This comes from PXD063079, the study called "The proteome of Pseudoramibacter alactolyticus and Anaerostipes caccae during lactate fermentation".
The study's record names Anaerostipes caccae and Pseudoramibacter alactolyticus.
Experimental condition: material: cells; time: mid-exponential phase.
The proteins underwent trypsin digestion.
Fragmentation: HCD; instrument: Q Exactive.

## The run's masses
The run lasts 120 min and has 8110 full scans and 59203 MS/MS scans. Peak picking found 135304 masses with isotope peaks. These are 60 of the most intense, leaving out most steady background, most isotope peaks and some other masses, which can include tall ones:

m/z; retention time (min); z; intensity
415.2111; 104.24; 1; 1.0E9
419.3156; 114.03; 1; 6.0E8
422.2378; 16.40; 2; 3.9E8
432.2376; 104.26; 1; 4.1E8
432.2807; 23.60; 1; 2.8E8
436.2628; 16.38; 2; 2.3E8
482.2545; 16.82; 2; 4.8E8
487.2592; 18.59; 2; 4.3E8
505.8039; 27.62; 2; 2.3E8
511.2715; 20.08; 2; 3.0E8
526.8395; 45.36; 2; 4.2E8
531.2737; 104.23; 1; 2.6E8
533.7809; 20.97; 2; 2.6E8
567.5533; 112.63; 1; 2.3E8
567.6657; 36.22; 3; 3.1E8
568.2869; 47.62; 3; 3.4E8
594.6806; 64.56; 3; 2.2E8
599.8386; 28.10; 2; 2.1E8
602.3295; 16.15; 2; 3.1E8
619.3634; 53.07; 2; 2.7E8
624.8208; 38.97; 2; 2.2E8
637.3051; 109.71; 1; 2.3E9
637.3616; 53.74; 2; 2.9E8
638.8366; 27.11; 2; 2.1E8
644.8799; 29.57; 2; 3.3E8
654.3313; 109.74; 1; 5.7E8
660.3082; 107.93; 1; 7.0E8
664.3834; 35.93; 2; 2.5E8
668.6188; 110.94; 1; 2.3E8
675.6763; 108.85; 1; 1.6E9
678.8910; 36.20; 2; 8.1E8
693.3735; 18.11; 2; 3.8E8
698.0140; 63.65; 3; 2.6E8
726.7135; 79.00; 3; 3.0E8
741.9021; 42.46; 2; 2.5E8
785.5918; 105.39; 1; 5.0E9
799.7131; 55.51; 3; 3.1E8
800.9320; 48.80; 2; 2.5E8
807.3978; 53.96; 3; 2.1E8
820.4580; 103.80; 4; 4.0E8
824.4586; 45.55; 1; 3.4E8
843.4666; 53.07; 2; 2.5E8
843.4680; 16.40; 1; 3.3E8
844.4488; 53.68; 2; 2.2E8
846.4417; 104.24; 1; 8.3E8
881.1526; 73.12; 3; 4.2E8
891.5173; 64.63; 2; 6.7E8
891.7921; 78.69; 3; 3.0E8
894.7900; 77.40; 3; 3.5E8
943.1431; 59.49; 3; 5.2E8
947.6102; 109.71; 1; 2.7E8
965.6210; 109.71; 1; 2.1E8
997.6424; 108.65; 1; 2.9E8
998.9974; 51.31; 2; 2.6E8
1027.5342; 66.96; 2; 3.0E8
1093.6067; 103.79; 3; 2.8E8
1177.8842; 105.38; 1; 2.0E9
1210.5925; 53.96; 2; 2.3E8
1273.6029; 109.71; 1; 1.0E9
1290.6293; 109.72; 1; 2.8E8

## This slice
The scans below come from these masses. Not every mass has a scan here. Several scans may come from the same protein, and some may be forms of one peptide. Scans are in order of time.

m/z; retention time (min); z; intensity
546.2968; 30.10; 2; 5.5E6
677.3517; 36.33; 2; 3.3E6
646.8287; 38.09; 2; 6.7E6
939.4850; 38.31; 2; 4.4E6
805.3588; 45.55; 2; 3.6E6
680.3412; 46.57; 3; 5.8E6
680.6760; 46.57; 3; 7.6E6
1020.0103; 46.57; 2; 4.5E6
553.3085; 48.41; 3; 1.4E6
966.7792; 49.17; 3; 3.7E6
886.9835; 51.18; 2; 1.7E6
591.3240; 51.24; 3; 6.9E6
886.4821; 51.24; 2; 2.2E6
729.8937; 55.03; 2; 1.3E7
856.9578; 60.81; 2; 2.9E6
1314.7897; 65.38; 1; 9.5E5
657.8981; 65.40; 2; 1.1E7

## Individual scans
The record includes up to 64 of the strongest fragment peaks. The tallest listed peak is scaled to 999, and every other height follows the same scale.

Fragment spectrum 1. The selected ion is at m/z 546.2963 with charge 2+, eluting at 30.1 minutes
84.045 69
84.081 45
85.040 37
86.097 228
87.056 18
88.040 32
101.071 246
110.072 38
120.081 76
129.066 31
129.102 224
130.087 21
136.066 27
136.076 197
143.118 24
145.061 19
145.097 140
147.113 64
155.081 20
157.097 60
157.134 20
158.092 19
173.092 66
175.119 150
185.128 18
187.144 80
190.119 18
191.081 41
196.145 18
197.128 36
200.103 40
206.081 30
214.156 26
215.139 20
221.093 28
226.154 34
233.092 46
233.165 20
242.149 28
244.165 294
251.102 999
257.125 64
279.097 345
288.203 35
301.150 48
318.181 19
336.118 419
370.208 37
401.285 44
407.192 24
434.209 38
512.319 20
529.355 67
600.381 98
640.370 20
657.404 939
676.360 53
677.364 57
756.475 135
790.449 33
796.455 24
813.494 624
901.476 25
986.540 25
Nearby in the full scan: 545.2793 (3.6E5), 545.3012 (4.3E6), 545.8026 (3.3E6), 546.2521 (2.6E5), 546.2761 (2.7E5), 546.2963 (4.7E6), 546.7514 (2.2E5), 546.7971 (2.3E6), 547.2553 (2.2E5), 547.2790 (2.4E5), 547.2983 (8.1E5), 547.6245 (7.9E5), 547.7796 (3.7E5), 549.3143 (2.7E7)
Peptide call: DYGVGAQILR 0.99
Peaks accounted for:
* 84.045 = Imm-Q-NH3
* 86.097 = Imm-L/I
* 88.040 = a1
* 101.071 = Imm-Q
* 129.066 = int GA
* 129.102 = int GV-CO
* 136.076 = Imm-Y
* 157.097 = int GV
* 158.092 = y1-NH3
* 175.119 = y1
* 200.103 = int AQ
* 214.156 = int QI-CO
* 221.093 = int YG
* 242.149 = int QI
* 251.102 = a2
* 257.125 = int GAQ
* 279.097 = b2
* 288.203 = y2
* 336.118 = b3
* 370.208 = int GAQI
* 401.285 = y3
* 512.319 = y4-NH3
* 600.381 = y5
* 657.404 = y6
* 756.475 = y7
* 813.494 = y8

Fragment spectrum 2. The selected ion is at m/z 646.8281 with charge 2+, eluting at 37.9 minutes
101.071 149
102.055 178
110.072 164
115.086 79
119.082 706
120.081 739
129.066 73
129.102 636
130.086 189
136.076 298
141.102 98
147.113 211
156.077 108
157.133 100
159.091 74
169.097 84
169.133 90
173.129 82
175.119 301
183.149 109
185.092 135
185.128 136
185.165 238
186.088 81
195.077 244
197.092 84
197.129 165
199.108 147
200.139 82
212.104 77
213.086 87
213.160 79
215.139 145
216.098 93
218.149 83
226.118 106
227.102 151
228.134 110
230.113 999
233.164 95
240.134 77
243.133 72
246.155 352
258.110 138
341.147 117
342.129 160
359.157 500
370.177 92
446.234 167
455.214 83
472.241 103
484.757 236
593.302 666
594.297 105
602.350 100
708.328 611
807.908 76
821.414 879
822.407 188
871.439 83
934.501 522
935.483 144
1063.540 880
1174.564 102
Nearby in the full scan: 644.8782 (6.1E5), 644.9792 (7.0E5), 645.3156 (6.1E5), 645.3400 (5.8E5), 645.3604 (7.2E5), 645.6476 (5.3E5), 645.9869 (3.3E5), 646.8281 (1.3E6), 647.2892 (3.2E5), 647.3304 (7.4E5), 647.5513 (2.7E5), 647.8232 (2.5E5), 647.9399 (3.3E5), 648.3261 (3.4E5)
Peptide call: TQELLDFAEAR 0.99
Peaks accounted for:
* 101.071 = Imm-Q
* 102.055 = Imm-E
* 120.081 = Imm-F
* 175.119 = y1
* 212.104 = b2-H2O
* 213.086 = b2-NH3
* 215.139 = int EL-CO
* 230.113 = b2
* 243.133 = int EL
* 246.155 = y2
* 258.110 = int QE
* 341.147 = b3-H2O
* 342.129 = b3-NH3
* 359.157 = b3
* 446.234 = y4
* 455.214 = b4-NH3
* 472.241 = b4
* 593.302 = y5
* 708.328 = y6
* 821.414 = y7
* 934.501 = y8
* 1063.540 = y9
* 1174.564 = y10-NH3

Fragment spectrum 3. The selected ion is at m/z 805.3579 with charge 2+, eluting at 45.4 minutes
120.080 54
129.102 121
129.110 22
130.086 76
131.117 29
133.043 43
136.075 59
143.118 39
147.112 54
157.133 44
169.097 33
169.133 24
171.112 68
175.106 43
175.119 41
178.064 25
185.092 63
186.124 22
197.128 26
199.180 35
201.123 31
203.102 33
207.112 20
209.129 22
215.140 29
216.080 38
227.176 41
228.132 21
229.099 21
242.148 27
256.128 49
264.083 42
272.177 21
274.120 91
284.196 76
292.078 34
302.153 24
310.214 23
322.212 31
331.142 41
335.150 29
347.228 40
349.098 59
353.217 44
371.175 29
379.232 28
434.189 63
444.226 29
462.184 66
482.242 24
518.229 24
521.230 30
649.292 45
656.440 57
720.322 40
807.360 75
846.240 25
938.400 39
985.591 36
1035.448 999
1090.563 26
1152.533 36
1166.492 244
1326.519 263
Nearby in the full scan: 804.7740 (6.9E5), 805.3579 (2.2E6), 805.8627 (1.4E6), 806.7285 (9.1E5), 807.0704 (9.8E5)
Peptide call: GLIC(cam)MPMSAQWC(cam)R 0.99
Peaks accounted for:
* 133.043 = Imm-C(cam)
* 143.118 = a2
* 171.112 = b2
* 175.119 = y1
* 199.180 = int LI-CO
* 227.176 = int LI
* 229.099 = int MP
* 264.083 = int C(cam)M-CO
* 274.120 = int IC(cam)
* 284.196 = b3
* 292.078 = int C(cam)M
* 335.150 = y2
* 444.226 = b4
* 518.229 = y8++
* 521.230 = y3
* 649.292 = y4
* 720.322 = y5
* 807.360 = y6
* 938.400 = y7
* 1035.448 = y8
* 1166.492 = y9
* 1326.519 = y10

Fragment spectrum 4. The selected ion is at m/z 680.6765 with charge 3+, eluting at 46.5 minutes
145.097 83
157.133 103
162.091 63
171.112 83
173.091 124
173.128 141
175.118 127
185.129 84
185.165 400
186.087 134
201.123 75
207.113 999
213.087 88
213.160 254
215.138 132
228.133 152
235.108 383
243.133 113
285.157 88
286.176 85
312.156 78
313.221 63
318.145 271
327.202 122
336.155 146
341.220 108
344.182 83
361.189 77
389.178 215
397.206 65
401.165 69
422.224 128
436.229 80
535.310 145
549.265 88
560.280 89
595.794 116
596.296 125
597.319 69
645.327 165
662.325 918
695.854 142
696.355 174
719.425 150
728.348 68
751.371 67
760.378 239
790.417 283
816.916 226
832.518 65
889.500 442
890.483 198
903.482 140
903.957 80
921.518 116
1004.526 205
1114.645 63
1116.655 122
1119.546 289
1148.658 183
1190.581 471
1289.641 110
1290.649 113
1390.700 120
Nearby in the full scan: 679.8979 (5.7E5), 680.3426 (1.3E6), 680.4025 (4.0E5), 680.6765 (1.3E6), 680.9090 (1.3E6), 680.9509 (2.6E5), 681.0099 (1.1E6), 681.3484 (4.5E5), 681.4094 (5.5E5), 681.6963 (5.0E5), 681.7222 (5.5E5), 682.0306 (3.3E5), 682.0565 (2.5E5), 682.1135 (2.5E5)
Peptide call: SFTALETVADDVKPENFR selected as M+1 0.99
Peaks accounted for:
* 145.097 = int TA-CO
* 157.133 = int AL-CO
* 171.112 = int VA
* 173.091 = int TA
* 173.128 = int TV-CO
* 175.118 = y1
* 185.129 = int AL
* 201.123 = int TV
* 207.113 = a2
* 215.138 = int LE-CO
* 235.108 = b2
* 243.133 = int LE
* 286.176 = int TAL
* 318.145 = b3-H2O
* 336.155 = b3
* 344.182 = int LET
* 389.178 = b4-H2O
* 401.165 = int VADD
* 436.229 = y3
* 560.280 = y9++
* 595.794 = y10++
* 596.296 = y10++ iso1
* 645.327 = y11++
* 662.325 = y5
* 695.854 = y12++
* 696.355 = y12++ iso1
* 751.371 = y13-H2O++
* 760.378 = y13++
* 790.417 = y6
* 816.916 = y14++
* 889.500 = y7
* 1004.526 = y8
* 1119.546 = y9
* 1190.581 = y10
* 1289.641 = y11
* 1290.649 = y11 iso1
* 1390.700 = y12

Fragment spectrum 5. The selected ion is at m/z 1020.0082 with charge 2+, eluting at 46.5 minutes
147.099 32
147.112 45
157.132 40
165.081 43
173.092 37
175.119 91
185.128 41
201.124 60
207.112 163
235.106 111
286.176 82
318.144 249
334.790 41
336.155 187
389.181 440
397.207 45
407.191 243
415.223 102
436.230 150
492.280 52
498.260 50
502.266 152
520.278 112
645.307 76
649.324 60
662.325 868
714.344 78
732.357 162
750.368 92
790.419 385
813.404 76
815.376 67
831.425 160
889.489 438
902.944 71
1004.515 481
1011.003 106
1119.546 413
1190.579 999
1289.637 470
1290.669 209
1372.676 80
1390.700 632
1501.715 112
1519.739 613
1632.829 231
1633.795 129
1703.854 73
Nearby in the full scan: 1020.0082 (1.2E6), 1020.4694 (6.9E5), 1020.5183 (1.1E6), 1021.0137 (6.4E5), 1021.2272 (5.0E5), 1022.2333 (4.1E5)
Peptide call: SFTALETVADDVKPENFR 0.99
Peaks accounted for:
* 157.132 = int AL-CO
* 173.092 = int TA
* 175.119 = y1
* 185.128 = int AL
* 201.124 = int TV
* 207.112 = a2
* 235.106 = b2
* 286.176 = int TAL
* 318.144 = b3-H2O
* 336.155 = b3
* 389.181 = b4-H2O
* 407.191 = b4
* 436.230 = y3
* 492.280 = a5
* 502.266 = b5-H2O
* 520.278 = b5
* 645.307 = y5-NH3
* 649.324 = b6
* 662.325 = y5
* 732.357 = b7-H2O
* 750.368 = b7
* 790.419 = y6
* 831.425 = b8-H2O
* 889.489 = y7
* 902.944 = y16++
* 1004.515 = y8
* 1011.003 = prec-H2O++
* 1119.546 = y9
* 1190.579 = y10
* 1289.637 = y11
* 1372.676 = y12-H2O
* 1390.700 = y12
* 1501.715 = y13-H2O
* 1519.739 = y13
* 1632.829 = y14
* 1703.854 = y15

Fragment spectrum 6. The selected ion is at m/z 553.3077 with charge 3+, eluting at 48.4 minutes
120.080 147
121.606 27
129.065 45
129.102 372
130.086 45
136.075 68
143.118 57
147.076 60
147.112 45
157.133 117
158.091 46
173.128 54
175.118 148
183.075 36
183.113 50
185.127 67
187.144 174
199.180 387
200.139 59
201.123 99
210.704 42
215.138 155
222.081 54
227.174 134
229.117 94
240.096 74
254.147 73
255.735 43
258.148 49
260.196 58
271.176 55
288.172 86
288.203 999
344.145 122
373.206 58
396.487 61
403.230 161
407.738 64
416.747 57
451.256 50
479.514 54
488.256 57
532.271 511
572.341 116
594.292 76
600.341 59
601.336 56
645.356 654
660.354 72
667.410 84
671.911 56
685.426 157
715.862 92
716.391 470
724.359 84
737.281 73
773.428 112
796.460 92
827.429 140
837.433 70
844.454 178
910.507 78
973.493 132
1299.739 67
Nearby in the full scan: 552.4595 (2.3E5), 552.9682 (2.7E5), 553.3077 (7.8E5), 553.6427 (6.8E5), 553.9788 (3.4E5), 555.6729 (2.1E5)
Peptide call: AKTIGTIEQALEDLR 0.98
Peaks accounted for:
* 157.133 = int AL-CO
* 158.091 = y1-NH3
* 175.118 = y1
* 183.113 = b2-NH3
* 185.127 = int AL
* 187.144 = int TI-CO
* 200.139 = b2
* 201.123 = int DL-CO
* 215.138 = int TI
* 229.117 = int DL
* 271.176 = y2-NH3
* 288.203 = y2
* 373.206 = int TIGT
* 403.230 = y3
* 407.738 = b8++
* 532.271 = y4
* 572.341 = b6
* 645.356 = y5
* 667.410 = b7-H2O
* 685.426 = b7
* 716.391 = y6
* 796.460 = b8-H2O
* 827.429 = y7-NH3
* 844.454 = y7
* 973.493 = y8

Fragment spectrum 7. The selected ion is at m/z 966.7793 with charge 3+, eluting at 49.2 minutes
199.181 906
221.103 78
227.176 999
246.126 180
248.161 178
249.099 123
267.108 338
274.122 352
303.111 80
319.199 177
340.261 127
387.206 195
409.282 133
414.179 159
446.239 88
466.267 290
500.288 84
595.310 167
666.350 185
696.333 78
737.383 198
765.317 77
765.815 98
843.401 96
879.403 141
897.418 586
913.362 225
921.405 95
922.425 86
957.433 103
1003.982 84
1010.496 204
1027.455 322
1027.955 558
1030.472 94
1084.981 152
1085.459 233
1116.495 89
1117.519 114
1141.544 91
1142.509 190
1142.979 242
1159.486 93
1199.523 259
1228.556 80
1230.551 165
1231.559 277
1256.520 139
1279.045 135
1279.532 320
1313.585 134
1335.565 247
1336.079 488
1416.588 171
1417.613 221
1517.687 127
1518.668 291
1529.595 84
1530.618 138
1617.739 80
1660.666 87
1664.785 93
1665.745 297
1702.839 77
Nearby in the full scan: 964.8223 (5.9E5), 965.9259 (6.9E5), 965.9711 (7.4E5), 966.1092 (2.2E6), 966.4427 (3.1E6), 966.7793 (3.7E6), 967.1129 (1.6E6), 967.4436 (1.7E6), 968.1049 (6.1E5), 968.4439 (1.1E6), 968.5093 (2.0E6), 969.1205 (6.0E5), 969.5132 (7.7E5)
Peptide call: IILC(cam)IDDPDREN(deam)EGDMIC(cam)AAEFATK selected as M+1 0.85
Peaks accounted for:
* 199.181 = a2
* 227.176 = b2
* 246.126 = int LC(cam)-CO
* 248.161 = y2
* 274.122 = int LC(cam)
* 303.111 = int C(cam)AA
* 319.199 = y3
* 340.261 = b3
* 387.206 = int ILC(cam)
* 466.267 = y4
* 500.288 = b4
* 595.310 = y5
* 666.350 = y6
* 737.383 = y7
* 879.403 = y8-H2O
* 897.418 = y8
* 1010.496 = y9
* 1027.955 = y18++
* 1085.459 = y19++
* 1116.495 = b19++
* 1141.544 = y10
* 1142.979 = y20++
* 1199.523 = y21++
* 1279.532 = y22++
* 1313.585 = y12
* 1336.079 = y23++

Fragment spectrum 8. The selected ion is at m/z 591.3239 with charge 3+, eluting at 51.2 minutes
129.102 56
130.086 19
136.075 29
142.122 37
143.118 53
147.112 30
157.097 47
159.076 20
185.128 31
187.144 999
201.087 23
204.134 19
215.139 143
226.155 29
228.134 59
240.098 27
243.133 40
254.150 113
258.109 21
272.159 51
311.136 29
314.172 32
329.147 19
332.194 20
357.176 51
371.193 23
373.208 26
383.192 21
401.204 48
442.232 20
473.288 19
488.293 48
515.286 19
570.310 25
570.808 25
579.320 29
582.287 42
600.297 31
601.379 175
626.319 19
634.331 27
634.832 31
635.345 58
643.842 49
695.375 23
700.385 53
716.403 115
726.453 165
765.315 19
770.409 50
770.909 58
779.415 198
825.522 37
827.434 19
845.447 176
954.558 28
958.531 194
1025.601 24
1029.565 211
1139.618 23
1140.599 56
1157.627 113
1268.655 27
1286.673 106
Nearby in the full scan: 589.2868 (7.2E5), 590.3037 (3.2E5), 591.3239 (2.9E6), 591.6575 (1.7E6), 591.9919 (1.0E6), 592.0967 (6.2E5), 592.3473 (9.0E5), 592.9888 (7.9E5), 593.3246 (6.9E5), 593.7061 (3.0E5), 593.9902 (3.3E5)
Peptide call: TIGTIEQALEDLRQGK 0.99
Peaks accounted for:
* 129.102 = y1-H2O
* 130.086 = y1-NH3
* 147.112 = y1
* 159.076 = int GT
* 185.128 = int AL
* 187.144 = a2
* 204.134 = y2
* 215.139 = b2
* 240.098 = int EQ-H2O
* 243.133 = int IE
* 254.150 = b3-H2O
* 258.109 = int EQ
* 272.159 = b3
* 311.136 = int EQA-H2O
* 314.172 = int ALE
* 329.147 = int EQA
* 332.194 = y3
* 371.193 = int IEQ
* 373.208 = b4
* 401.204 = int GTIE
* 442.232 = int IEQA
* 488.293 = y4
* 515.286 = y9++
* 570.310 = y10-H2O++
* 570.808 = y10-NH3++
* 579.320 = y10++
* 601.379 = y5
* 634.832 = y11-H2O++
* 643.842 = y11++
* 700.385 = y12++
* 716.403 = y6
* 770.409 = y14-H2O++
* 770.909 = y14-NH3++
* 779.415 = y14++
* 827.434 = y7-H2O
* 845.447 = y7
* 958.531 = y8
* 1029.565 = y9
* 1139.618 = y10-H2O
* 1140.599 = y10-NH3
* 1157.627 = y10
* 1268.655 = y11-H2O
* 1286.673 = y11

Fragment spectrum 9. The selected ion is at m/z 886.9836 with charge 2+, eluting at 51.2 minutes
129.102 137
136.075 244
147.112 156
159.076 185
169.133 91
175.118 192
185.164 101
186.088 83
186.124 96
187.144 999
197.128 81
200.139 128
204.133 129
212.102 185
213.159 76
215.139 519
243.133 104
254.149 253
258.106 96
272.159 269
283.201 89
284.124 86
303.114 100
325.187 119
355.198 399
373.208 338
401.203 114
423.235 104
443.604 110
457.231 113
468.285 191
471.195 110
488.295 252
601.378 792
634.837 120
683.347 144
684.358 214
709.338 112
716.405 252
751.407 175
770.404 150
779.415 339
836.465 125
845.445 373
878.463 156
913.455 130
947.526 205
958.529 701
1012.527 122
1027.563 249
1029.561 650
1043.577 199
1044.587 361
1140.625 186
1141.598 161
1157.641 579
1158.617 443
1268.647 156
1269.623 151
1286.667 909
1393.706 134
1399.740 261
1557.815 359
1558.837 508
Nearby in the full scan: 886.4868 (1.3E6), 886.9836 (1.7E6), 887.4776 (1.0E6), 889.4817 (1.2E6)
Peptide call: TIGTIEQALEDLRQGK selected as M+1 0.99
Peaks accounted for:
* 129.102 = y1-H2O
* 147.112 = y1
* 159.076 = int GT
* 186.088 = int QG
* 186.124 = y2-H2O
* 187.144 = a2
* 197.128 = b2-H2O
* 204.133 = y2
* 215.139 = b2
* 243.133 = int IE
* 254.149 = b3-H2O
* 258.106 = int EQ
* 272.159 = b3
* 355.198 = b4-H2O
* 373.208 = b4
* 401.203 = int GTIE
* 468.285 = b5-H2O
* 488.295 = y4
* 601.378 = y5
* 634.837 = y11-H2O++
* 716.405 = y6
* 770.404 = y14-H2O++
* 779.415 = y14++
* 845.445 = y7
* 958.529 = y8
* 1012.527 = y9-NH3
* 1029.561 = y9
* 1157.641 = y10
* 1268.647 = y11-H2O
* 1269.623 = y11-NH3
* 1286.667 = y11
* 1399.740 = y12
* 1557.815 = y14

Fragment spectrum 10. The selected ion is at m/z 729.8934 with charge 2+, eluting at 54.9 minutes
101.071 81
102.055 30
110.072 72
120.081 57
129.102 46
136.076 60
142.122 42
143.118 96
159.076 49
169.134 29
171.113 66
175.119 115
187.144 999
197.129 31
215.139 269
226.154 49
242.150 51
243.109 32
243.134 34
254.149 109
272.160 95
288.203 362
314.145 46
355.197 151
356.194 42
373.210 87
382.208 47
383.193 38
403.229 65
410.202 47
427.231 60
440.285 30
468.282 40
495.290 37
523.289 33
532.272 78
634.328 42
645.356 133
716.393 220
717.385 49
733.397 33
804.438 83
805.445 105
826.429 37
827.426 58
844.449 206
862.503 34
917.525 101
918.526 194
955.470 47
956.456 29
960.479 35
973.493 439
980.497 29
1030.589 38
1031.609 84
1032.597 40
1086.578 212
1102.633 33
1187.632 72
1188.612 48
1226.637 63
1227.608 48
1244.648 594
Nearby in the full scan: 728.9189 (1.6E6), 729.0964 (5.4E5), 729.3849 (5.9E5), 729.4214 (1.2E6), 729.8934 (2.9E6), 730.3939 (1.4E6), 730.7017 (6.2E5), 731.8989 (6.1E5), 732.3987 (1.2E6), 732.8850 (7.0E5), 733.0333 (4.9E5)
Compared with scan 6, this peptide measures about 199.13 Da lighter. The peaks in common include scan 6's y1, y2, y3, y4, y5, y6, y7 and y8. Moved by the same mass: scan 6's b6 to 373.210 (b4 here).
Peptide call: TIGTIEQALEDLR 0.99
Peaks accounted for:
* 101.071 = Imm-Q
* 102.055 = Imm-E
* 143.118 = int IG-CO
* 159.076 = int GT
* 171.113 = int IG
* 175.119 = y1
* 187.144 = a2
* 197.129 = b2-H2O
* 215.139 = b2
* 243.134 = int IE
* 254.149 = b3-H2O
* 272.160 = b3
* 288.203 = y2
* 355.197 = b4-H2O
* 373.210 = b4
* 403.229 = y3
* 468.282 = b5-H2O
* 532.272 = y4
* 645.356 = y5
* 716.393 = y6
* 827.426 = y7-NH3
* 844.449 = y7
* 973.493 = y8
* 1086.578 = y9
* 1187.632 = y10
* 1226.637 = y11-H2O
* 1244.648 = y11

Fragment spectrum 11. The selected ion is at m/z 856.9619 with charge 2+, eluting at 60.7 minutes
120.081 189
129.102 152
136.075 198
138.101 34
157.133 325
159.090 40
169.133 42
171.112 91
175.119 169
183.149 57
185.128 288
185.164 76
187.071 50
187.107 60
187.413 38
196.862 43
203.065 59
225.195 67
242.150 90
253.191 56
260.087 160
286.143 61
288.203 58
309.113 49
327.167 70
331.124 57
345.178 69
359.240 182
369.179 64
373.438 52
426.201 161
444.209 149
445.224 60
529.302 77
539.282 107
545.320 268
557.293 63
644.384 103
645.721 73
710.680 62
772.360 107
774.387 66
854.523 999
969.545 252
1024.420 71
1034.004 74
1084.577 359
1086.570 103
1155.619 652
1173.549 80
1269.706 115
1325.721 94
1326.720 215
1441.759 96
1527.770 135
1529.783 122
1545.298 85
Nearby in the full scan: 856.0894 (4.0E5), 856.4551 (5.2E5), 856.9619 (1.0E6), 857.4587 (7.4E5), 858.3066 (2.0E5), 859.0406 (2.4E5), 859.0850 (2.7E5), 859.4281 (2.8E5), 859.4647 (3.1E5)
Peptide call: ALSDGLADDPLVWALR selected as M+1 0.99
Peaks accounted for:
* 157.133 = a2
* 159.090 = Imm-W
* 171.112 = int GL
* 175.119 = y1
* 185.128 = b2
* 187.071 = int AD
* 203.065 = int SD
* 242.150 = int GLA
* 260.087 = int SDG
* 288.203 = y2
* 359.240 = y3
* 369.179 = b4-H2O
* 426.201 = b5-H2O
* 444.209 = b5
* 529.302 = a6
* 539.282 = b6-H2O
* 545.320 = y4
* 557.293 = b6
* 644.384 = y5
* 854.523 = y7
* 969.545 = y8
* 1084.577 = y9
* 1155.619 = y10
* 1325.721 = y12
* 1326.720 = y12 iso1
* 1527.770 = y14

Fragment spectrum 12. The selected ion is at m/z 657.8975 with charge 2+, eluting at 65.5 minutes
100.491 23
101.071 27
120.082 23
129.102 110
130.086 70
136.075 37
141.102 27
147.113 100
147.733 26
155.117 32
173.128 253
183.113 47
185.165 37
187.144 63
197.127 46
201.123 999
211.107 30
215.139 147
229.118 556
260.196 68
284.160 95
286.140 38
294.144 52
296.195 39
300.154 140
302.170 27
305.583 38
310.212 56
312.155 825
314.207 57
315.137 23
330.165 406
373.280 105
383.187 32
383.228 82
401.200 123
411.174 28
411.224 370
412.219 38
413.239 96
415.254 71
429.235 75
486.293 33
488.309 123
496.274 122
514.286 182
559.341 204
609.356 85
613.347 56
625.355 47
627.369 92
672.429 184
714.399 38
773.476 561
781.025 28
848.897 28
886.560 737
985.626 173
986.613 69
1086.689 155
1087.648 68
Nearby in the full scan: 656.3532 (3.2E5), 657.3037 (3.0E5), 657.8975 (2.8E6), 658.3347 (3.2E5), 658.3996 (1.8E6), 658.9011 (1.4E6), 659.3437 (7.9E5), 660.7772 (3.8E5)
Peptide call: DLTVITIADLIK 0.99
Peaks accounted for:
* 129.102 = y1-H2O
* 130.086 = y1-NH3
* 147.113 = y1
* 187.144 = int LT-CO
* 197.127 = int LT-H2O
* 201.123 = a2
* 211.107 = b2-H2O
* 215.139 = int LT
* 229.118 = b2
* 260.196 = y2
* 296.195 = int LTV-H2O
* 300.154 = int IAD
* 302.170 = a3
* 312.155 = b3-H2O
* 314.207 = int LTV
* 330.165 = b3
* 373.280 = y3
* 401.200 = int TIAD
* 411.224 = b4-H2O
* 413.239 = int IADL
* 415.254 = int TVIT
* 429.235 = b4
* 488.309 = y4
* 559.341 = y5
* 625.355 = b6-H2O
* 672.429 = y6
* 773.476 = y7
* 886.560 = y8
* 985.626 = y9

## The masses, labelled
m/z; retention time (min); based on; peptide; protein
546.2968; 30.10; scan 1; DYGVGAQILR; ribB
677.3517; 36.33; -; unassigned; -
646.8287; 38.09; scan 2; TQELLDFAEAR; ribB
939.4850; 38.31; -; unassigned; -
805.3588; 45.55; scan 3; GLIC(cam)MPMSAQWC(cam)R; ribB
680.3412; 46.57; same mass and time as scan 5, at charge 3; SFTALETVADDVKPENFR; ribB
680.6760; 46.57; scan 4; SFTALETVADDVKPENFR selected as M+1; ribB
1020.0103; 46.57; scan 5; SFTALETVADDVKPENFR; ribB
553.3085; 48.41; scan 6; AKTIGTIEQALEDLR; ribB
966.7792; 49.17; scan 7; IILC(cam)IDDPDREN(deam)EGDMIC(cam)AAEFATK selected as M+1; ribB
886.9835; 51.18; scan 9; TIGTIEQALEDLRQGK selected as M+1; ribB
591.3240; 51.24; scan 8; TIGTIEQALEDLRQGK; ribB
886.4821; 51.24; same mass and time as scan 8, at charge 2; TIGTIEQALEDLRQGK; ribB
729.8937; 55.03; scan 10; TIGTIEQALEDLR; ribB
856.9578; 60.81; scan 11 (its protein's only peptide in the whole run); ALSDGLADDPLVWALR selected as M+1; Uncharacterized protein (E6MDW8) (rests on one peptide)
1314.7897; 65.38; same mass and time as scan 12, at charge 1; DLTVITIADLIK; ribB
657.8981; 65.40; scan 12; DLTVITIADLIK; ribB

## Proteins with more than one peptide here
- Scans 1, 2, 3, 4, 5, 6, 7, 8, 9, 10 and 12: 9 peptides of Riboflavin biosynthesis protein RibBA (ribB, E6MEE4). These scans cover residues 2-44, 56-68, 106-123, 176-198 and 333-342 of its 419 residues.